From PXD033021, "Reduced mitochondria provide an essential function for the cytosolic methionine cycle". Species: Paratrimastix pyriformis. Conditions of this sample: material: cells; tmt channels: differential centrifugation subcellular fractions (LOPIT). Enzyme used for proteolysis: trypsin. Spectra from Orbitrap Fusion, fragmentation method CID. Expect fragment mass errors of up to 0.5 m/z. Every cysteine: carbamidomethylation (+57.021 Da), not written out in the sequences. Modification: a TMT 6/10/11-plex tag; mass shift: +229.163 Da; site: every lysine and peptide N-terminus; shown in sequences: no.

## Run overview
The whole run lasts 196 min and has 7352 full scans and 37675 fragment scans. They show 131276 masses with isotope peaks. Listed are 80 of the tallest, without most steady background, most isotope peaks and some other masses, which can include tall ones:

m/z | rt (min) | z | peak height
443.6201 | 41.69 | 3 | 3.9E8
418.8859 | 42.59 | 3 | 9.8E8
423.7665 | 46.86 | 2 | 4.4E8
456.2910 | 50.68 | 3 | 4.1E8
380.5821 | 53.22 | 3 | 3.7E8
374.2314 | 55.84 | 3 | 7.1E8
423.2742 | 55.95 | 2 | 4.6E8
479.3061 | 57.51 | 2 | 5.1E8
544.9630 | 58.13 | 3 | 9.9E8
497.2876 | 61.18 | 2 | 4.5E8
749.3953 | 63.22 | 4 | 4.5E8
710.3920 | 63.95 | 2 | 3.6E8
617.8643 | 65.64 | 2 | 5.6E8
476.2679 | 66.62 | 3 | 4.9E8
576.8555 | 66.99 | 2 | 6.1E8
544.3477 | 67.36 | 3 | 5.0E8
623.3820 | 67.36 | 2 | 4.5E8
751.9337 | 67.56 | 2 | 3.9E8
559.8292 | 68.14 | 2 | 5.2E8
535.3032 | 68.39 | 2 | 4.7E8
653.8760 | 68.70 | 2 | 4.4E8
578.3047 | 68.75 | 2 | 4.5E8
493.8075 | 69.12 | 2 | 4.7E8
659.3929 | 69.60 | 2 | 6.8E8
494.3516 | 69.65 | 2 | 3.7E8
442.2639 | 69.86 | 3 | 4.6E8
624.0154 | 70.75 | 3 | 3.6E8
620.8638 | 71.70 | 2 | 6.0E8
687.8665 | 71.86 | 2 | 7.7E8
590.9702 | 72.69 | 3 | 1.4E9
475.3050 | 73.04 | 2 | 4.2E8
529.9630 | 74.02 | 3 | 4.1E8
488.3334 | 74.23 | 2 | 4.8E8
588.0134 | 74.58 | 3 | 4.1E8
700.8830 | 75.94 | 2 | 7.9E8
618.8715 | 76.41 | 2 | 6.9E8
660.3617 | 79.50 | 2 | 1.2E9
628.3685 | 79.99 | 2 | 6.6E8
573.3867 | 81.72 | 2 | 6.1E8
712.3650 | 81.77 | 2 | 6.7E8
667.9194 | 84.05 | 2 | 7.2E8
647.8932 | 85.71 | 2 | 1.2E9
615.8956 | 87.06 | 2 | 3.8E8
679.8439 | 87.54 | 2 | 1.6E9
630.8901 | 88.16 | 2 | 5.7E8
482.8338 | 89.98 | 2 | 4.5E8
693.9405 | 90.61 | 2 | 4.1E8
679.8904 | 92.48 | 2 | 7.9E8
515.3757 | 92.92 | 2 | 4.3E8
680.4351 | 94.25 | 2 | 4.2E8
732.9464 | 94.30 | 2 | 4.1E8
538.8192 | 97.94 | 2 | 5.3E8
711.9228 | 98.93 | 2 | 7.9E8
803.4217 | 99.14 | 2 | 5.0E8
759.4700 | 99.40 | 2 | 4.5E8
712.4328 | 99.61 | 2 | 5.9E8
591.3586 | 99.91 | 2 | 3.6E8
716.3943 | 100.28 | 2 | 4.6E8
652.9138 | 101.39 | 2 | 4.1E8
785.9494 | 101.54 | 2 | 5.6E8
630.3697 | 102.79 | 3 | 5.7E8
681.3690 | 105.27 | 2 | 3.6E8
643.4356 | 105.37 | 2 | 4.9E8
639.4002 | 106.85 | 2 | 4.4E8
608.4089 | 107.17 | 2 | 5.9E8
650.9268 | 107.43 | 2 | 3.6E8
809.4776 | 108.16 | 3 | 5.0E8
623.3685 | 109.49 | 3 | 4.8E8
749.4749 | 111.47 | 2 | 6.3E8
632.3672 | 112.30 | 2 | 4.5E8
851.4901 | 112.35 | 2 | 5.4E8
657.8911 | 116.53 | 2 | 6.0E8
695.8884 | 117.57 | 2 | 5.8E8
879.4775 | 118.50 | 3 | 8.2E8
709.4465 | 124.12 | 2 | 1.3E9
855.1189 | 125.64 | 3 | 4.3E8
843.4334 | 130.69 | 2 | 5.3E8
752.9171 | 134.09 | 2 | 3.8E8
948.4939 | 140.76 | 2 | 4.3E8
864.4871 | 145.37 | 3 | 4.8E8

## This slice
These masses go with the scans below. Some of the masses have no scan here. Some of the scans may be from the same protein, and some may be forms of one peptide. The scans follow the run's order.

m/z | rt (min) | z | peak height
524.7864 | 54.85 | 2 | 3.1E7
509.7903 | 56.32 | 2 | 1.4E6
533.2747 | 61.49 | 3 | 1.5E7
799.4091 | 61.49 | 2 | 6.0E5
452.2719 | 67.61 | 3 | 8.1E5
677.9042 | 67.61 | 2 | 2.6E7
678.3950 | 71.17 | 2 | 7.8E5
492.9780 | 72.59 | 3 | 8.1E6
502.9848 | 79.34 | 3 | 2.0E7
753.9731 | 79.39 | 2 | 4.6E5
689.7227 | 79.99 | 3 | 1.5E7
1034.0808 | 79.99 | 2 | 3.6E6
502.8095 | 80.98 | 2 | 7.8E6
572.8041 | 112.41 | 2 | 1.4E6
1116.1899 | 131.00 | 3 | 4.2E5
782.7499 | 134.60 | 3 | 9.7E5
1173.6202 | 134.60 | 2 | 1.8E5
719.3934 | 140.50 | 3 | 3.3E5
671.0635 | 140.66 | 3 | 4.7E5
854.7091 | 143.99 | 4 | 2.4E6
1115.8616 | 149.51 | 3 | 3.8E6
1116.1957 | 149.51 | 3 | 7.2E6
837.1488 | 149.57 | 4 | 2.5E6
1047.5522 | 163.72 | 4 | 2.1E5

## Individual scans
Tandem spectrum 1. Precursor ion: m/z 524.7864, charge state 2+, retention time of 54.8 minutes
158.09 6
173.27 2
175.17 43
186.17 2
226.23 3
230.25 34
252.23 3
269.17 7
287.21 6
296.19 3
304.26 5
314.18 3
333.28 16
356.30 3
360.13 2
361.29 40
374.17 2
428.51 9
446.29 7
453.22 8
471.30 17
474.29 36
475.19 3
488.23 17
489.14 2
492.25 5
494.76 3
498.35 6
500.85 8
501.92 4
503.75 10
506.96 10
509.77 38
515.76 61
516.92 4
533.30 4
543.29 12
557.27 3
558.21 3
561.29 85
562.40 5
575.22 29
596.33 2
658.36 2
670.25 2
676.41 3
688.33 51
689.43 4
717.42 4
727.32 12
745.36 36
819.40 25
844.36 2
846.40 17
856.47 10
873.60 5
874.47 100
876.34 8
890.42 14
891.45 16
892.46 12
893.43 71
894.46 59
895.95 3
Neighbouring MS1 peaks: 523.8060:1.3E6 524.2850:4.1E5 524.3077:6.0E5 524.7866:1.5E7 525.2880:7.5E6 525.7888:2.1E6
Candidate: MLSPSER, probability 0.99
Fragment matches:
158.09 6 y1-17
173.27 2 ?
175.17 43 y1
186.17 2 ?
226.23 3 ?
230.25 34 ?
252.23 3 ?
269.17 7 ?
287.21 6 y2-17
296.19 3 ?
304.26 5 y2
314.18 3 ?
333.28 16 a1
356.30 3 ?
360.13 2 ?
361.29 40 b1
374.17 2 y3-17
428.51 9 ?
446.29 7 a2
453.22 8 ?
471.30 17 y4-17
474.29 36 b2
475.19 3 b2 M+1
488.23 17 y4
489.14 2 y4 M+1
492.25 5 ?
494.76 3 ?
498.35 6 ?
500.85 8 ?
501.92 4 ?
503.75 10 ?
506.96 10 ?
509.77 38 ?
515.76 61 prec-18^2+
516.92 4 ?
533.30 4 a3
543.29 12 b3-18
557.27 3 y5-18
558.21 3 ?
561.29 85 b3
562.40 5 b3 M+1
575.22 29 y5
596.33 2 ?
658.36 2 b4
670.25 2 y6-18
676.41 3 ?
688.33 51 y6
689.43 4 y6 M+1
717.42 4 a5
727.32 12 b5-18
745.36 36 b5
819.40 25 ?
844.36 2 ?
846.40 17 a6
856.47 10 b6-18
873.60 5 ?
874.47 100 b6
876.34 8 ?
890.42 14 ?
891.45 16 ?
892.46 12 ?
893.43 71 ?
894.46 59 ?
895.95 3 ?

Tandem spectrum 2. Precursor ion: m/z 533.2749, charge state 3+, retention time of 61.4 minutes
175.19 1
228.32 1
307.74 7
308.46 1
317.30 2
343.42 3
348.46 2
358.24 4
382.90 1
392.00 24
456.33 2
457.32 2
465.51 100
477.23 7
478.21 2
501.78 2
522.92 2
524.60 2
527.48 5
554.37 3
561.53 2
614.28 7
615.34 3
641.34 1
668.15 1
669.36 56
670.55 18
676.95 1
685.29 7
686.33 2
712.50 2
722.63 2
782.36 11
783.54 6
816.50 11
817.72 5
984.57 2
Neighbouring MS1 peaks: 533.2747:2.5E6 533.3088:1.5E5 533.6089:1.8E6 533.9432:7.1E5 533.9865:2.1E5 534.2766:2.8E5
Candidate: AGPVDFPAHCAAR, probability 0.99
Fragment matches:
175.19 1 ?
228.32 1 ?
307.74 7 y5^2+
308.46 1 ?
317.30 2 ?
343.42 3 ?
348.46 2 ?
358.24 4 b2
382.90 1 ?
392.00 24 y7^2+
456.33 2 ?
457.32 2 b7^2+
465.51 100 y8^2+
477.23 7 y4
478.21 2 y4 M+1
501.78 2 ?
522.92 2 ?
524.60 2 ?
527.48 5 prec-18^3+
554.37 3 b4
561.53 2 b9^2+
614.28 7 y5
615.34 3 y5 M+1
641.34 1 ?
668.15 1 ?
669.36 56 b5
670.55 18 b5 M+1
676.95 1 ?
685.29 7 y6
686.33 2 y6 M+1
712.50 2 ?
722.63 2 ?
782.36 11 y7
783.54 6 y7 M+1
816.50 11 b6
817.72 5 ?
984.57 2 b8

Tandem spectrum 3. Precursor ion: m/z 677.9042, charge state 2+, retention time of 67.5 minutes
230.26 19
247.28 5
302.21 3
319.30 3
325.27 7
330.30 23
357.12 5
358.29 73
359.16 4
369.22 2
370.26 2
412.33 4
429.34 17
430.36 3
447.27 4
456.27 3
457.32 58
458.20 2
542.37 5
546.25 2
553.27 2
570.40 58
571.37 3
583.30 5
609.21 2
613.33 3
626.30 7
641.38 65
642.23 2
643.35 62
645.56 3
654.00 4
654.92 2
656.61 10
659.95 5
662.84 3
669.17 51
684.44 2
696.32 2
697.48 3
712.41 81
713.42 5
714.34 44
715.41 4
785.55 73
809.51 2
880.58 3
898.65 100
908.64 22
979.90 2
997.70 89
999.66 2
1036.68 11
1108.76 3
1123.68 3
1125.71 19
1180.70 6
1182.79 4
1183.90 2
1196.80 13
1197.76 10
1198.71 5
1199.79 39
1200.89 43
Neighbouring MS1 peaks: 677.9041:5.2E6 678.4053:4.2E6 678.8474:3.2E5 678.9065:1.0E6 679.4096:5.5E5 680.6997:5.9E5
Candidate: QVLAAPVQSGR, probability 0.99
Fragment matches:
230.26 19 ?
247.28 5 ?
302.21 3 y3-17
319.30 3 y3
325.27 7 ?
330.30 23 a1
357.12 5 ?
358.29 73 b1
359.16 4 b1 M+1
369.22 2 ?
370.26 2 ?
412.33 4 ?
429.34 17 a2
430.36 3 ?
447.27 4 y4
456.27 3 ?
457.32 58 b2
458.20 2 b2 M+1
542.37 5 a3
546.25 2 ?
553.27 2 ?
570.40 58 b3
571.37 3 b3 M+1
583.30 5 ?
609.21 2 ?
613.33 3 ?
626.30 7 y6-17
641.38 65 b4
642.23 2 b4 M+1
643.35 62 y6
645.56 3 ?
654.00 4 ?
654.92 2 ?
656.61 10 ?
659.95 5 ?
662.84 3 ?
669.17 51 prec-18^2+
684.44 2 a5
696.32 2 ?
697.48 3 y7-17
712.41 81 b5
713.42 5 b5 M+1
714.34 44 y7
715.41 4 y7 M+1
785.55 73 y8
809.51 2 b6
880.58 3 ?
898.65 100 y9
908.64 22 b7
979.90 2 ?
997.70 89 y10
999.66 2 ?
1036.68 11 b8
1108.76 3 ?
1123.68 3 b9
1125.71 19 ?
1180.70 6 b10
1182.79 4 ?
1183.90 2 ?
1196.80 13 ?
1197.76 10 ?
1198.71 5 ?
1199.79 39 ?
1200.89 43 ?

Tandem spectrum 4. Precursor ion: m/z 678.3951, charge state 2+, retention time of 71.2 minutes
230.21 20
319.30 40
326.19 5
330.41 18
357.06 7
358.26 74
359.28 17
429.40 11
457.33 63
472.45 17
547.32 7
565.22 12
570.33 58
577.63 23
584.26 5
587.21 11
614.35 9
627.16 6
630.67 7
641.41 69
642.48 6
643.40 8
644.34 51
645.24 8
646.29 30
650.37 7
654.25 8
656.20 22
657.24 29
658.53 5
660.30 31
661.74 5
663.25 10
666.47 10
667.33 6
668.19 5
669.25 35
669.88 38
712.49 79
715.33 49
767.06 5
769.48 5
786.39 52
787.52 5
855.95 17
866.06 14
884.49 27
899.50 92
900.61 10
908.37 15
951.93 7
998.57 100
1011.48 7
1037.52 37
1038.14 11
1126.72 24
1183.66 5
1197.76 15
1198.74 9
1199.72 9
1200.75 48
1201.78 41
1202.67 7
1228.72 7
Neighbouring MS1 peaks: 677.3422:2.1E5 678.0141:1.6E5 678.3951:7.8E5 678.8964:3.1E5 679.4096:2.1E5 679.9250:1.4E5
Compared with scan 3, the neutral mass is about 0.98 Da heavier. Shared peaks include scan 3's b1, b2, b3, b4, b5 and y3.
Candidate: QVLAAPVQ(deam)SGR, probability 0.99
Fragment matches:
230.21 20 ?
319.30 40 y3
326.19 5 ?
330.41 18 ?
357.06 7 ?
358.26 74 b1
359.28 17 b1 M+1
429.40 11 a2
457.33 63 b2
472.45 17 ?
547.32 7 y5
565.22 12 ?
570.33 58 b3
577.63 23 ?
584.26 5 ?
587.21 11 ?
614.35 9 ?
627.16 6 ?
630.67 7 ?
641.41 69 b4
642.48 6 b4 M+1
643.40 8 ?
644.34 51 y6
645.24 8 y6 M+1
646.29 30 ?
650.37 7 ?
654.25 8 ?
656.20 22 ?
657.24 29 ?
658.53 5 ?
660.30 31 ?
661.74 5 ?
663.25 10 ?
666.47 10 ?
667.33 6 ?
668.19 5 ?
669.25 35 ?
669.88 38 prec-18^2+
712.49 79 b5
715.33 49 y7
767.06 5 ?
769.48 5 y8-17
786.39 52 y8
787.52 5 y8 M+1
855.95 17 ?
866.06 14 ?
884.49 27 ?
899.50 92 y9
900.61 10 y9 M+1
908.37 15 ?
951.93 7 ?
998.57 100 y10
1011.48 7 ?
1037.52 37 b8
1038.14 11 ?
1126.72 24 ?
1183.66 5 ?
1197.76 15 ?
1198.74 9 ?
1199.72 9 ?
1200.75 48 ?
1201.78 41 ?
1202.67 7 ?
1228.72 7 ?

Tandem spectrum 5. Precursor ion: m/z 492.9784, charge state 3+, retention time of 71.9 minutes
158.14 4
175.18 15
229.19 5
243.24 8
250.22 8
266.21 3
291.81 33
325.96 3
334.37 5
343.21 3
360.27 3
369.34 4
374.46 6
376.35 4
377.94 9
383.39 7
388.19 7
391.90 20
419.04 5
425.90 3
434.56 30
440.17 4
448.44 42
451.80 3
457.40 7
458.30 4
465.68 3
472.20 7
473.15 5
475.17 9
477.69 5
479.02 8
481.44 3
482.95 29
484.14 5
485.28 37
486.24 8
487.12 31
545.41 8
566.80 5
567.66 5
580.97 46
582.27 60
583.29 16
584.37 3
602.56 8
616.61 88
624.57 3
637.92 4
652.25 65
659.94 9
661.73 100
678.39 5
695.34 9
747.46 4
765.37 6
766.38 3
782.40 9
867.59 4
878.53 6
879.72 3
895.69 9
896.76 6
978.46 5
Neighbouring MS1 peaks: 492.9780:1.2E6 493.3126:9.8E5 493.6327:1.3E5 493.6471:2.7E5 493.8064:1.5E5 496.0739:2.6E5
Candidate: LRPVSLPPAAAR, probability 0.99
Fragment matches:
158.14 4 ?
175.18 15 y1
229.19 5 ?
243.24 8 ?
250.22 8 b2^2+
266.21 3 ?
291.81 33 y6^2+
325.96 3 ?
334.37 5 ?
343.21 3 b1
360.27 3 ?
369.34 4 ?
374.46 6 ?
376.35 4 ?
377.94 9 ?
383.39 7 ?
388.19 7 y4
391.90 20 y8^2+ or b5^2+
419.04 5 ?
425.90 3 ?
434.56 30 ?
440.17 4 ?
448.44 42 b6^2+
451.80 3 ?
457.40 7 ?
458.30 4 ?
465.68 3 ?
472.20 7 ?
473.15 5 ?
475.17 9 ?
477.69 5 ?
479.02 8 ?
481.44 3 ?
482.95 29 ?
484.14 5 ?
485.28 37 y5
486.24 8 y5 M+1
487.12 31 prec-18^3+
545.41 8 b8^2+
566.80 5 ?
567.66 5 ?
580.97 46 b9^2+
582.27 60 y6
583.29 16 y6 M+1
584.37 3 ?
602.56 8 ?
616.61 88 b10^2+
624.57 3 ?
637.92 4 ?
652.25 65 b11^2+
659.94 9 ?
661.73 100 ?
678.39 5 ?
695.34 9 y7 or b4
747.46 4 ?
765.37 6 ?
766.38 3 ?
782.40 9 y8 or b5
867.59 4 ?
878.53 6 ?
879.72 3 ?
895.69 9 b6
896.76 6 b6 M+1
978.46 5 y10

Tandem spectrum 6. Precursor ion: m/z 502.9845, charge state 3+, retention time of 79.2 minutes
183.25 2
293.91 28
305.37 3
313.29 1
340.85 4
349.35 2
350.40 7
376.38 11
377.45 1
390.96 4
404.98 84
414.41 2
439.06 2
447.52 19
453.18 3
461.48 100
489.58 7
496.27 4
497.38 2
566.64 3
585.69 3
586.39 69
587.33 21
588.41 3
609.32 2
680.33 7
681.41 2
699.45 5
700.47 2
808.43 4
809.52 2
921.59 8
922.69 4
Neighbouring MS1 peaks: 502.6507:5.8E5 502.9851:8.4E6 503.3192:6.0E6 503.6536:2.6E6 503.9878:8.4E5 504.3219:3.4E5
Candidate: EHLAQLPIK, probability 0.99
Fragment matches:
183.25 2 ?
293.91 28 y3^2+
305.37 3 b3^2+
313.29 1 ?
340.85 4 b4^2+
349.35 2 ?
350.40 7 y4^2+
376.38 11 y1
377.45 1 y1 M+1
390.96 4 ?
404.98 84 b5^2+
414.41 2 ?
439.06 2 ?
447.52 19 ?
453.18 3 ?
461.48 100 b6^2+
489.58 7 ?
496.27 4 b2
497.38 2 ?
566.64 3 ?
585.69 3 ?
586.39 69 y3
587.33 21 y3 M+1
588.41 3 ?
609.32 2 b3
680.33 7 b4
681.41 2 b4 M+1
699.45 5 y4
700.47 2 y4 M+1
808.43 4 b5
809.52 2 b5 M+1
921.59 8 b6
922.69 4 b6 M+1

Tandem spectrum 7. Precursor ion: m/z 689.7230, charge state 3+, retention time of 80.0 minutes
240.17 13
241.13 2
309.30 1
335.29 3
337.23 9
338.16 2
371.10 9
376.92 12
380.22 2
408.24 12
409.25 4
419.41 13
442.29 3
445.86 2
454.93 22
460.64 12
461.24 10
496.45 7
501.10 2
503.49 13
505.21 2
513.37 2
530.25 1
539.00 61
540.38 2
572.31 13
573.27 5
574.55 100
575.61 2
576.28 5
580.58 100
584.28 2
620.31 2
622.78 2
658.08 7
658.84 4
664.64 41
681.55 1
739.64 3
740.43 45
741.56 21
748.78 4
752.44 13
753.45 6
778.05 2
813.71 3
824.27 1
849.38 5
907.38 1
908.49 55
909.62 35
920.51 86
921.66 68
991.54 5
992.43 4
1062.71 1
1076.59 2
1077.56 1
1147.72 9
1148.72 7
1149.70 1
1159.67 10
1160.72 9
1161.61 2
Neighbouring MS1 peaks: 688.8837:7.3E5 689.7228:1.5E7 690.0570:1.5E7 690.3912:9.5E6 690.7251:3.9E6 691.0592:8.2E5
Candidate: EAAAPAPAPAAPAPAAAAPVR, probability 0.99
Fragment matches:
240.17 13 ?
241.13 2 ?
309.30 1 ?
335.29 3 ?
337.23 9 ?
338.16 2 ?
371.10 9 y3
376.92 12 y8^2+
380.22 2 ?
408.24 12 ?
409.25 4 ?
419.41 13 b7^2+
442.29 3 y4
445.86 2 ?
454.93 22 b8^2+
460.64 12 y10^2+
461.24 10 ?
496.45 7 y11^2+
501.10 2 ?
503.49 13 b9^2+
505.21 2 ?
513.37 2 y5
530.25 1 ?
539.00 61 b10^2+
540.38 2 ?
572.31 13 b4
573.27 5 b4 M+1
574.55 100 b11^2+
575.61 2 ?
576.28 5 ?
580.58 100 y13^2+
584.28 2 y6
620.31 2 ?
622.78 2 ?
658.08 7 ?
658.84 4 ?
664.64 41 y15^2+
681.55 1 ?
739.64 3 ?
740.43 45 b6
741.56 21 b6 M+1
748.78 4 ?
752.44 13 y8
753.45 6 y8 M+1
778.05 2 ?
813.71 3 b17^2+
824.27 1 ?
849.38 5 ?
907.38 1 ?
908.49 55 b8
909.62 35 b8 M+1
920.51 86 y10
921.66 68 ?
991.54 5 y11
992.43 4 ?
1062.71 1 ?
1076.59 2 b10
1077.56 1 b10 M+1
1147.72 9 b11
1148.72 7 b11 M+1
1149.70 1 ?
1159.67 10 y13
1160.72 9 y13 M+1
1161.61 2 ?

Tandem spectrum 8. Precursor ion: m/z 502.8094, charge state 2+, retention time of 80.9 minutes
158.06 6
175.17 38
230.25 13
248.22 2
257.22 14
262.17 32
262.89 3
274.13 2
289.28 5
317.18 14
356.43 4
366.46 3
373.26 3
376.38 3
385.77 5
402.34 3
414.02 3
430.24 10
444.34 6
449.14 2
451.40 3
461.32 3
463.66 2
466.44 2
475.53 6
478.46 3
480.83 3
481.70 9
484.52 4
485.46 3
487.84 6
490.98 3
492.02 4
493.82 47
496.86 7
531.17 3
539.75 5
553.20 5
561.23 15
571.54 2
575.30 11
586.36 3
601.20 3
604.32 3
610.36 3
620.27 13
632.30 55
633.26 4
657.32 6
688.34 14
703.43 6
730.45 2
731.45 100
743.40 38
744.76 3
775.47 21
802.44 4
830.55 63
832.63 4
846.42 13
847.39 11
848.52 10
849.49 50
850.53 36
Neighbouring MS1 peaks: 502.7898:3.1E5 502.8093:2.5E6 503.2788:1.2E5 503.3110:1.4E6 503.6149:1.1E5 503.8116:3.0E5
Candidate: SLMAVVR, probability 0.99
Fragment matches:
158.06 6 y1-17
175.17 38 y1
230.25 13 ?
248.22 2 ?
257.22 14 y2-17
262.17 32 ?
262.89 3 ?
274.13 2 y2
289.28 5 a1
317.18 14 b1
356.43 4 ?
366.46 3 ?
373.26 3 y3
376.38 3 ?
385.77 5 ?
402.34 3 a2
414.02 3 ?
430.24 10 b2
444.34 6 y4
449.14 2 ?
451.40 3 ?
461.32 3 ?
463.66 2 ?
466.44 2 ?
475.53 6 ?
478.46 3 ?
480.83 3 ?
481.70 9 ?
484.52 4 ?
485.46 3 ?
487.84 6 ?
490.98 3 ?
492.02 4 ?
493.82 47 prec-18^2+
496.86 7 ?
531.17 3 ?
539.75 5 ?
553.20 5 ?
561.23 15 b3
571.54 2 ?
575.30 11 y5
586.36 3 ?
601.20 3 ?
604.32 3 a4
610.36 3 ?
620.27 13 ?
632.30 55 b4
633.26 4 b4 M+1
657.32 6 ?
688.34 14 y6
703.43 6 a5
730.45 2 ?
731.45 100 b5
743.40 38 ?
744.76 3 ?
775.47 21 ?
802.44 4 a6
830.55 63 b6
832.63 4 ?
846.42 13 ?
847.39 11 ?
848.52 10 ?
849.49 50 ?
850.53 36 ?

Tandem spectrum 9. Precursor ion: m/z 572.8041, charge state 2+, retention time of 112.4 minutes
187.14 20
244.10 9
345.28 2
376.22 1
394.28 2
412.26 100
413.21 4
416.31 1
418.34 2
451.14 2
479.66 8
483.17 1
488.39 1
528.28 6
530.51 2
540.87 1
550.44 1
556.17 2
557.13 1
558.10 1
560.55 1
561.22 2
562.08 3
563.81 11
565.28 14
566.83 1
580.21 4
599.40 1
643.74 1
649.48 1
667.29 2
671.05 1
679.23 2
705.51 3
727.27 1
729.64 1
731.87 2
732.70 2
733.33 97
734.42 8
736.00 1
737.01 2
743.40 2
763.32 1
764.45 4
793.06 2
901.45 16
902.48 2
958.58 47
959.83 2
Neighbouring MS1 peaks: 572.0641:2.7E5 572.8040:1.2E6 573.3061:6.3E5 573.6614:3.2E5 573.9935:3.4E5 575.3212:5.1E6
Candidate: MGFPAPAGPA, probability 0.99
Fragment matches:
187.14 20 y2
244.10 9 y3
345.28 2 ?
376.22 1 ?
394.28 2 ?
412.26 100 y5
413.21 4 y5 M+1
416.31 1 ?
418.34 2 ?
451.14 2 ?
479.66 8 ?
483.17 1 ?
488.39 1 ?
528.28 6 ?
530.51 2 ?
540.87 1 ?
550.44 1 ?
556.17 2 ?
557.13 1 ?
558.10 1 ?
560.55 1 ?
561.22 2 ?
562.08 3 ?
563.81 11 prec-18^2+
565.28 14 b3
566.83 1 ?
580.21 4 y7
599.40 1 ?
643.74 1 ?
649.48 1 ?
667.29 2 ?
671.05 1 ?
679.23 2 ?
705.51 3 a5
727.27 1 ?
729.64 1 ?
731.87 2 ?
732.70 2 ?
733.33 97 b5
734.42 8 b5 M+1
736.00 1 ?
737.01 2 ?
743.40 2 ?
763.32 1 ?
764.45 4 ?
793.06 2 ?
901.45 16 b7
902.48 2 b7 M+1
958.58 47 b8
959.83 2 ?

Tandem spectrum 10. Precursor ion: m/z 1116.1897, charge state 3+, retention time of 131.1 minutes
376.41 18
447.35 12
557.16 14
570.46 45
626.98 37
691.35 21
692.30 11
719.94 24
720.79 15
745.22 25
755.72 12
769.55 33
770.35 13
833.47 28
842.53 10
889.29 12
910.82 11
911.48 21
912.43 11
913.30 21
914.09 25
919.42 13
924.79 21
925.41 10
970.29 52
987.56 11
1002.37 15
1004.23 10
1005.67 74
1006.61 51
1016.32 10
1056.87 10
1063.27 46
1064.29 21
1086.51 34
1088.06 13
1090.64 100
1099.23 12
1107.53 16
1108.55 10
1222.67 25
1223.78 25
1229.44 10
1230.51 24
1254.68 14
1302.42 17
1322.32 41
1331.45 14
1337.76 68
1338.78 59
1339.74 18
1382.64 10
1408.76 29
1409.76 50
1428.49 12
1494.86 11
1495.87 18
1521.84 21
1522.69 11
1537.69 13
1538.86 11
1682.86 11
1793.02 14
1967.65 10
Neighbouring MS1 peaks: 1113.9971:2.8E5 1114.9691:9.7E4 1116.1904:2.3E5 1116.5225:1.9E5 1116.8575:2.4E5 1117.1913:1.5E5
Candidate: ECPEPCHIEGVQCLAN(deam)DFAAMQALVTR, probability 0.95
Fragment matches:
376.41 18 ?
447.35 12 ?
557.16 14 ?
570.46 45 b7^2+
626.98 37 b8^2+
691.35 21 b9^2+
692.30 11 ?
719.94 24 b10^2+
720.79 15 ?
745.22 25 b4
755.72 12 ?
769.55 33 b11^2+
770.35 13 ?
833.47 28 b12^2+
842.53 10 b5
889.29 12 y8
910.82 11 ?
911.48 21 y24^3+
912.43 11 ?
913.30 21 b13^2+
914.09 25 ?
919.42 13 ?
924.79 21 ?
925.41 10 ?
970.29 52 b14^2+
987.56 11 ?
1002.37 15 b6
1004.23 10 ?
1005.67 74 b15^2+
1006.61 51 ?
1016.32 10 ?
1056.87 10 ?
1063.27 46 b16^2+
1064.29 21 ?
1086.51 34 ?
1088.06 13 ?
1090.64 100 y10-17
1099.23 12 ?
1107.53 16 y10
1108.55 10 y10 M+1
1222.67 25 y11
1223.78 25 ?
1229.44 10 b19^2+
1230.51 24 ?
1254.68 14 ?
1302.42 17 ?
1322.32 41 ?
1331.45 14 ?
1337.76 68 y12
1338.78 59 y12 M+1
1339.74 18 ?
1382.64 10 ?
1408.76 29 y13
1409.76 50 ?
1428.49 12 ?
1494.86 11 y26^2+
1495.87 18 ?
1521.84 21 y14
1522.69 11 y14 M+1
1537.69 13 b11
1538.86 11 b11 M+1
1682.86 11 ?
1793.02 14 ?
1967.65 10 ?

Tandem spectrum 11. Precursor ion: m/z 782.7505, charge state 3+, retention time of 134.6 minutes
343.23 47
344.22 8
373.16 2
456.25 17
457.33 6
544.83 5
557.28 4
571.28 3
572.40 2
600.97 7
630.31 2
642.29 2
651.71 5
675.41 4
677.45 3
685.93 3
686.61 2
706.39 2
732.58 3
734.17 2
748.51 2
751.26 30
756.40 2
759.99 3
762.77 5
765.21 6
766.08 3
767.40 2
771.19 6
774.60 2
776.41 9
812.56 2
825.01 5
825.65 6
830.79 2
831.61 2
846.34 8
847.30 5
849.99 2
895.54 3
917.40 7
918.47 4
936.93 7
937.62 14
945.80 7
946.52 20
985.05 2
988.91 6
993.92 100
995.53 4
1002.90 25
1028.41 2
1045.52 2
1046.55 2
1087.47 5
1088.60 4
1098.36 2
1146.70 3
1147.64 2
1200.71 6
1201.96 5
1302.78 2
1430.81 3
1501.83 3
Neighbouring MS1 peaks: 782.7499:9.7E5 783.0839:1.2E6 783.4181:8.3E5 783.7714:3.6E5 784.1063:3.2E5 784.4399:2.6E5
Candidate: FGQLTPDVLTQACETLPAR, probability 0.99
Fragment matches:
343.23 47 y3
344.22 8 ?
373.16 2 ?
456.25 17 y4
457.33 6 y4 M+1
544.83 5 ?
557.28 4 y5
571.28 3 ?
572.40 2 ?
600.97 7 b9^2+
630.31 2 ?
642.29 2 b10-18^2+
651.71 5 ?
675.41 4 b4
677.45 3 ?
685.93 3 ?
686.61 2 ?
706.39 2 ?
732.58 3 ?
734.17 2 ?
748.51 2 ?
751.26 30 b12^2+
756.40 2 ?
759.99 3 ?
762.77 5 ?
765.21 6 ?
766.08 3 ?
767.40 2 ?
771.19 6 ?
774.60 2 ?
776.41 9 b5
812.56 2 ?
825.01 5 ?
825.65 6 ?
830.79 2 ?
831.61 2 ?
846.34 8 y7
847.30 5 y7 M+1
849.99 2 ?
895.54 3 b14^2+
917.40 7 y8
918.47 4 y8 M+1
936.93 7 b15-18^2+
937.62 14 ?
945.80 7 ?
946.52 20 ?
985.05 2 ?
988.91 6 ?
993.92 100 b16-18^2+ or b16-17^2+
995.53 4 ?
1002.90 25 b16^2+
1028.41 2 ?
1045.52 2 y9
1046.55 2 ?
1087.47 5 b8
1088.60 4 b8 M+1
1098.36 2 ?
1146.70 3 ?
1147.64 2 ?
1200.71 6 b9
1201.96 5 ?
1302.78 2 ?
1430.81 3 ?
1501.83 3 ?

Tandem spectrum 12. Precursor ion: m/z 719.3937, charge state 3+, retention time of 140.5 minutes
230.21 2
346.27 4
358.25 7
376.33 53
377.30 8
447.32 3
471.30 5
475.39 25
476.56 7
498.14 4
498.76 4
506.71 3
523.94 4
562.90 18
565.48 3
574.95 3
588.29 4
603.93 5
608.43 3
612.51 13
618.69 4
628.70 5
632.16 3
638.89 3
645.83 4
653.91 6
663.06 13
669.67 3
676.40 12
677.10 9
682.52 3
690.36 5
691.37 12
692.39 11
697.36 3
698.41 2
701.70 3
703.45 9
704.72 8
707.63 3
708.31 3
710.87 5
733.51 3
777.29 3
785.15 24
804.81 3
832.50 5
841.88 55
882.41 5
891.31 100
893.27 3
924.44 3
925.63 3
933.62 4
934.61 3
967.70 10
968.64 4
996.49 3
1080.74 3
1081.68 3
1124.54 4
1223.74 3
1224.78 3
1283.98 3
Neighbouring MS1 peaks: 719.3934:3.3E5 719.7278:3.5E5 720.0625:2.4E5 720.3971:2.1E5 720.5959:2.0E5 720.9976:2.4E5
Candidate: GGFAGASFAEVTEDLVK, probability 0.99
Fragment matches:
230.21 2 ?
346.27 4 ?
358.25 7 y1-18
376.33 53 y1
377.30 8 y1 M+1
447.32 3 ?
471.30 5 ?
475.39 25 y2
476.56 7 y2 M+1
498.14 4 ?
498.76 4 ?
506.71 3 ?
523.94 4 ?
562.90 18 b10^2+
565.48 3 ?
574.95 3 ?
588.29 4 ?
603.93 5 ?
608.43 3 ?
612.51 13 b11^2+
618.69 4 ?
628.70 5 ?
632.16 3 ?
638.89 3 ?
645.83 4 ?
653.91 6 ?
663.06 13 b12^2+
669.67 3 ?
676.40 12 ?
677.10 9 ?
682.52 3 ?
690.36 5 ?
691.37 12 ?
692.39 11 ?
697.36 3 ?
698.41 2 ?
701.70 3 ?
703.45 9 y4
704.72 8 ?
707.63 3 ?
708.31 3 ?
710.87 5 ?
733.51 3 ?
777.29 3 ?
785.15 24 b14^2+
804.81 3 ?
832.50 5 y5
841.88 55 b15^2+
882.41 5 ?
891.31 100 b16^2+
893.27 3 ?
924.44 3 b8
925.63 3 ?
933.62 4 y6
934.61 3 y6 M+1
967.70 10 ?
968.64 4 ?
996.49 3 ?
1080.74 3 ?
1081.68 3 ?
1124.54 4 b10
1223.74 3 b11
1224.78 3 ?
1283.98 3 ?

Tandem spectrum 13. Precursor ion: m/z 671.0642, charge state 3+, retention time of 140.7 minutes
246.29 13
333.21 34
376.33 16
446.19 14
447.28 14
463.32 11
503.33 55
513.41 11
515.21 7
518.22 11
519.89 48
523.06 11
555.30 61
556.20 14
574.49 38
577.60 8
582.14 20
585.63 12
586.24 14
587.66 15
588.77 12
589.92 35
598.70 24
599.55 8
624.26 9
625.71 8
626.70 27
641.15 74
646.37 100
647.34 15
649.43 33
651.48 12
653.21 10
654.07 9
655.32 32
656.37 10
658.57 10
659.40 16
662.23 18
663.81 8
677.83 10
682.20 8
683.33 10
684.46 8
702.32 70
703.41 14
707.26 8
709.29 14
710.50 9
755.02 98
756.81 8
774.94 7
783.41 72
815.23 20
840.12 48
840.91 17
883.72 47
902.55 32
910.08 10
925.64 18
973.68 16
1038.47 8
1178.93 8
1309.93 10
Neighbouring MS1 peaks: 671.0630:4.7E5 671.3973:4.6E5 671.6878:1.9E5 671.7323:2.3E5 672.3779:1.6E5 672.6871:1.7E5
Candidate: VALPVTDIASIQAGLSAR, probability 0.99
Fragment matches:
246.29 13 y2
333.21 34 y3
376.33 16 ?
446.19 14 y4
447.28 14 ?
463.32 11 ?
503.33 55 y5
513.41 11 b3
515.21 7 ?
518.22 11 ?
519.89 48 ?
523.06 11 ?
555.30 61 b9^2+
556.20 14 ?
574.49 38 y6
577.60 8 ?
582.14 20 ?
585.63 12 ?
586.24 14 ?
587.66 15 ?
588.77 12 ?
589.92 35 b10-18^2+
598.70 24 ?
599.55 8 ?
624.26 9 ?
625.71 8 ?
626.70 27 ?
641.15 74 ?
646.37 100 b11-18^2+
647.34 15 ?
649.43 33 ?
651.48 12 ?
653.21 10 ?
654.07 9 ?
655.32 32 b11^2+
656.37 10 ?
658.57 10 ?
659.40 16 ?
662.23 18 ?
663.81 8 ?
677.83 10 ?
682.20 8 ?
683.33 10 ?
684.46 8 ?
702.32 70 y7
703.41 14 y7 M+1
707.26 8 ?
709.29 14 ?
710.50 9 ?
755.02 98 b13^2+
756.81 8 ?
774.94 7 ?
783.41 72 b14^2+
815.23 20 ?
840.12 48 b15^2+
840.91 17 ?
883.72 47 b16^2+
902.55 32 y9
910.08 10 b17-18^2+
925.64 18 b7
973.68 16 y10
1038.47 8 ?
1178.93 8 ?
1309.93 10 b11

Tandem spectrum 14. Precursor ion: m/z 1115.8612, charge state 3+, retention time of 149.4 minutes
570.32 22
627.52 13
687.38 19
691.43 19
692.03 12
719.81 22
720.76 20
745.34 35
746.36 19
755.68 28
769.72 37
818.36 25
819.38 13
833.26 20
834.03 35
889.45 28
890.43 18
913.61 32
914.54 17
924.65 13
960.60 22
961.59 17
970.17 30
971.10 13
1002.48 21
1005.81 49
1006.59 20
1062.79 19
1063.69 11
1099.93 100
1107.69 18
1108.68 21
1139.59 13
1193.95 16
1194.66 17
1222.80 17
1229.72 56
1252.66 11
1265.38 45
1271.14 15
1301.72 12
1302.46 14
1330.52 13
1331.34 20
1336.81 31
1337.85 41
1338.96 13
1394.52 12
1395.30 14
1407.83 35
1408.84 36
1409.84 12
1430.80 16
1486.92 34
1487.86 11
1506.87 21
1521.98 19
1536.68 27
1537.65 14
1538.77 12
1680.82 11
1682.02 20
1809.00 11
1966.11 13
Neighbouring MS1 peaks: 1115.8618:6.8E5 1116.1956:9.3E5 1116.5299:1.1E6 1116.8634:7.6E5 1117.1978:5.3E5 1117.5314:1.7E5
Against scan 10, the neutral mass is about 0.99 Da lighter. Recurring here: scan 10's b11^2+, b13^2+, b14^2+, b15^2+, b16^2+, y8, y10 and y11.
Candidate: ECPEPCHIEGVQCLANDFAAMQALVTR, probability 0.99
Fragment matches:
570.32 22 b7^2+
627.52 13 ?
687.38 19 y6
691.43 19 b9^2+
692.03 12 ?
719.81 22 b10^2+
720.76 20 ?
745.34 35 b4
746.36 19 b4 M+1
755.68 28 ?
769.72 37 b11^2+
818.36 25 y7
819.38 13 y7 M+1
833.26 20 ?
834.03 35 ?
889.45 28 y8
890.43 18 y8 M+1
913.61 32 b13^2+
914.54 17 ?
924.65 13 ?
960.60 22 y9
961.59 17 y9 M+1
970.17 30 b14^2+
971.10 13 ?
1002.48 21 b6
1005.81 49 b15^2+
1006.59 20 ?
1062.79 19 b16^2+
1063.69 11 ?
1099.93 100 ?
1107.69 18 y10
1108.68 21 ?
1139.59 13 b7
1193.95 16 b18^2+
1194.66 17 ?
1222.80 17 y11
1229.72 56 ?
1252.66 11 b8 or y22^2+
1265.38 45 ?
1271.14 15 ?
1301.72 12 ?
1302.46 14 ?
1330.52 13 b21^2+
1331.34 20 ?
1336.81 31 y12
1337.85 41 ?
1338.96 13 ?
1394.52 12 b22^2+
1395.30 14 ?
1407.83 35 y13
1408.84 36 y13 M+1
1409.84 12 ?
1430.80 16 ?
1486.92 34 ?
1487.86 11 ?
1506.87 21 ?
1521.98 19 ?
1536.68 27 ?
1537.65 14 ?
1538.77 12 ?
1680.82 11 y15
1682.02 20 ?
1809.00 11 y16
1966.11 13 ?

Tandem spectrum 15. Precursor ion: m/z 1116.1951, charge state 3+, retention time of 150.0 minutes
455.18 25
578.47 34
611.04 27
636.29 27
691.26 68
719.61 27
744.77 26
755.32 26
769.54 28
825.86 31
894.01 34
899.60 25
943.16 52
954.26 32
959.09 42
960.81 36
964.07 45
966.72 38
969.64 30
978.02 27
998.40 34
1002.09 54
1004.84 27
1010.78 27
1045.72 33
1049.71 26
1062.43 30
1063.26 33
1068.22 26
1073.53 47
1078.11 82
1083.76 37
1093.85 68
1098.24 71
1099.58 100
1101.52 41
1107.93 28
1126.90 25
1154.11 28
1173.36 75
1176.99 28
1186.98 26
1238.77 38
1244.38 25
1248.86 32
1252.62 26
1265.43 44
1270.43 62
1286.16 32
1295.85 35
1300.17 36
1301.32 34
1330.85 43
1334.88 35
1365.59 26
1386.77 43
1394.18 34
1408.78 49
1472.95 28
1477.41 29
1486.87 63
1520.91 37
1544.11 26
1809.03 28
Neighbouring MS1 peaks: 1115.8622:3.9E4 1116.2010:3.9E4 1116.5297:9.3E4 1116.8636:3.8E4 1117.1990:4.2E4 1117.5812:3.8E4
Candidate: ECPEPCHIEGVQCLANDFAAMQALVTR picked at isotope +1, probability 0.95
Fragment matches:
455.18 25 ?
578.47 34 ?
611.04 27 ?
636.29 27 ?
691.26 68 ?
719.61 27 ?
744.77 26 ?
755.32 26 ?
769.54 28 b11^2+
825.86 31 ?
894.01 34 ?
899.60 25 ?
943.16 52 ?
954.26 32 ?
959.09 42 ?
960.81 36 y9
964.07 45 ?
966.72 38 ?
969.64 30 ?
978.02 27 ?
998.40 34 ?
1002.09 54 ?
1004.84 27 ?
1010.78 27 ?
1045.72 33 ?
1049.71 26 ?
1062.43 30 b16^2+
1063.26 33 ?
1068.22 26 ?
1073.53 47 ?
1078.11 82 ?
1083.76 37 ?
1093.85 68 ?
1098.24 71 ?
1099.58 100 ?
1101.52 41 ?
1107.93 28 y10
1126.90 25 ?
1154.11 28 ?
1173.36 75 ?
1176.99 28 ?
1186.98 26 ?
1238.77 38 ?
1244.38 25 ?
1248.86 32 ?
1252.62 26 b8 or y22^2+
1265.43 44 ?
1270.43 62 ?
1286.16 32 ?
1295.85 35 ?
1300.17 36 ?
1301.32 34 ?
1330.85 43 ?
1334.88 35 ?
1365.59 26 y24^2+
1386.77 43 ?
1394.18 34 b22^2+
1408.78 49 ?
1472.95 28 ?
1477.41 29 b24-18^2+
1486.87 63 ?
1520.91 37 y14
1544.11 26 ?
1809.03 28 y16

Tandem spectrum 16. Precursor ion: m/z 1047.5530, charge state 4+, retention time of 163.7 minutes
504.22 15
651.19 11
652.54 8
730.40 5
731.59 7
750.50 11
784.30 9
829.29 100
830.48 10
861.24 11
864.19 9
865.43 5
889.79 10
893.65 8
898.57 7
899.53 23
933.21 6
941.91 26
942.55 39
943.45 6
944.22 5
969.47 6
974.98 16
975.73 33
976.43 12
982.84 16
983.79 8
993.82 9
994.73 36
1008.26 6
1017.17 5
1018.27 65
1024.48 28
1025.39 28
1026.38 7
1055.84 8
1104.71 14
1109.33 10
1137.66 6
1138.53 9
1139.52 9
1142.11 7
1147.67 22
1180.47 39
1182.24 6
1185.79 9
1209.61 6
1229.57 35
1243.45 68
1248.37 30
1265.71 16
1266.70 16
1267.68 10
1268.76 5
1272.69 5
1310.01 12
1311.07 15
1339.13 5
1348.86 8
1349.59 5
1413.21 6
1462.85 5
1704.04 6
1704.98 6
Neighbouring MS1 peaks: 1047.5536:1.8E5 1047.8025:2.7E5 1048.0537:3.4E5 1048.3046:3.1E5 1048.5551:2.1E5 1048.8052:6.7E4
Candidate: ARLIPSAIDFIETHGTGTSLGDPIEVGAICN(deam)VFGGQSR picked at isotope +1, probability 0.55 or ARLIPSAIDFIETHGTGTSLGDPIEVGAICNVFGGQSR picked at isotope +2, probability 0.30
Fragment matches, taking the likeliest candidate:
504.22 15 y5
651.19 11 y6
652.54 8 ?
730.40 5 ?
731.59 7 ?
750.50 11 y7
784.30 9 ?
829.29 100 b13^2+
830.48 10 ?
861.24 11 ?
864.19 9 ?
865.43 5 ?
889.79 10 ?
893.65 8 ?
898.57 7 ?
899.53 23 ?
933.21 6 ?
941.91 26 ?
942.55 39 ?
943.45 6 ?
944.22 5 ?
969.47 6 ?
974.98 16 ?
975.73 33 ?
976.43 12 b16^2+
982.84 16 ?
983.79 8 ?
993.82 9 ?
994.73 36 ?
1008.26 6 ?
1017.17 5 ?
1018.27 65 ?
1024.48 28 ?
1025.39 28 ?
1026.38 7 ?
1055.84 8 b18^2+
1104.71 14 ?
1109.33 10 ?
1137.66 6 ?
1138.53 9 y10
1139.52 9 ?
1142.11 7 ?
1147.67 22 ?
1180.47 39 ?
1182.24 6 ?
1185.79 9 ?
1209.61 6 y11
1229.57 35 ?
1243.45 68 ?
1248.37 30 ?
1265.71 16 y25^2+
1266.70 16 ?
1267.68 10 ?
1268.76 5 ?
1272.69 5 ?
1310.01 12 ?
1311.07 15 ?
1339.13 5 ?
1348.86 8 ?
1349.59 5 ?
1413.21 6 ?
1462.85 5 ?
1704.04 6 y33^2+
1704.98 6 ?

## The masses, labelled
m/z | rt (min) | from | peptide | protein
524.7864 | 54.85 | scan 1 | MLSPSER | Narbonolide/10-deoxymethynolide synthase PikA1 (A0ABQ8U9J5)
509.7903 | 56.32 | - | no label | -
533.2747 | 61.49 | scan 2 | AGPVDFPAHCAAR | Narbonolide/10-deoxymethynolide synthase PikA1 (A0ABQ8U9J5)
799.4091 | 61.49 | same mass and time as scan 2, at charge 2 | AGPVDFPAHCAAR | Narbonolide/10-deoxymethynolide synthase PikA1 (A0ABQ8U9J5)
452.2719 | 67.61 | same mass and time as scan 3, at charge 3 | QVLAAPVQSGR | Narbonolide/10-deoxymethynolide synthase PikA1 (A0ABQ8U9J5)
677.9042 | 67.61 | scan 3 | QVLAAPVQSGR | Narbonolide/10-deoxymethynolide synthase PikA1 (A0ABQ8U9J5)
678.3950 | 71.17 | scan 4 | QVLAAPVQ(deam)SGR | Narbonolide/10-deoxymethynolide synthase PikA1 (A0ABQ8U9J5)
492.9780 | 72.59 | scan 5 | LRPVSLPPAAAR | Narbonolide/10-deoxymethynolide synthase PikA1 (A0ABQ8U9J5)
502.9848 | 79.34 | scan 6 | EHLAQLPIK | Narbonolide/10-deoxymethynolide synthase PikA1 (A0ABQ8U9J5)
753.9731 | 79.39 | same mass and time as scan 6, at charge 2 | EHLAQLPIK | Narbonolide/10-deoxymethynolide synthase PikA1 (A0ABQ8U9J5)
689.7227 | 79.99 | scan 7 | EAAAPAPAPAAPAPAAAAPVR | Narbonolide/10-deoxymethynolide synthase PikA1 (A0ABQ8U9J5)
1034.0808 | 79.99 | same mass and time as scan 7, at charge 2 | EAAAPAPAPAAPAPAAAAPVR | Narbonolide/10-deoxymethynolide synthase PikA1 (A0ABQ8U9J5)
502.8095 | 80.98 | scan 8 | SLMAVVR | Narbonolide/10-deoxymethynolide synthase PikA1 (A0ABQ8U9J5)
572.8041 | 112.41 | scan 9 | MGFPAPAGPA | Narbonolide/10-deoxymethynolide synthase PikA1 (A0ABQ8U9J5)
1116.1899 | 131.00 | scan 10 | ECPEPCHIEGVQCLAN(deam)DFAAMQALVTR | Narbonolide/10-deoxymethynolide synthase PikA1 (A0ABQ8U9J5)
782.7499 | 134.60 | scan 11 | FGQLTPDVLTQACETLPAR | Narbonolide/10-deoxymethynolide synthase PikA1 (A0ABQ8U9J5)
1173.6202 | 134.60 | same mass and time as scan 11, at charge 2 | FGQLTPDVLTQACETLPAR | Narbonolide/10-deoxymethynolide synthase PikA1 (A0ABQ8U9J5)
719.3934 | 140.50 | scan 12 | GGFAGASFAEVTEDLVK | Narbonolide/10-deoxymethynolide synthase PikA1 (A0ABQ8U9J5)
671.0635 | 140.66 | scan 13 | VALPVTDIASIQAGLSAR | Narbonolide/10-deoxymethynolide synthase PikA1 (A0ABQ8U9J5)
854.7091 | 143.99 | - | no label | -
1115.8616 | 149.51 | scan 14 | ECPEPCHIEGVQCLANDFAAMQALVTR | Narbonolide/10-deoxymethynolide synthase PikA1 (A0ABQ8U9J5)
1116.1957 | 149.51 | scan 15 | ECPEPCHIEGVQCLANDFAAMQALVTR picked at isotope +1 | Narbonolide/10-deoxymethynolide synthase PikA1 (A0ABQ8U9J5)
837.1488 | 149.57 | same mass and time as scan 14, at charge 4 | ECPEPCHIEGVQCLANDFAAMQALVTR | Narbonolide/10-deoxymethynolide synthase PikA1 (A0ABQ8U9J5)
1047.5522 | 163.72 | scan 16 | ARLIPSAIDFIETHGTGTSLGDPIEVGAICN(deam)VFGGQSR picked at isotope +1 (uncertain) | Narbonolide/10-deoxymethynolide synthase PikA1 (A0ABQ8U9J5)

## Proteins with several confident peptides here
- Scans 1, 2, 3, 4, 5, 6, 7, 8, 9, 10, 11, 12, 13, 14, 15 and 16: 13 peptides of Narbonolide/10-deoxymethynolide synthase PikA1 (PAPYR_8948, A0ABQ8U9J5). These scans cover residues 4482-4494, 4498-4507, 4723-4743, 4795-4821, 5003-5023, 5418-5424, 5496-5533, 5706-5723, 5881-5887, 6005-6015, 6225-6241 and 6352-6370 of its 17079 residues.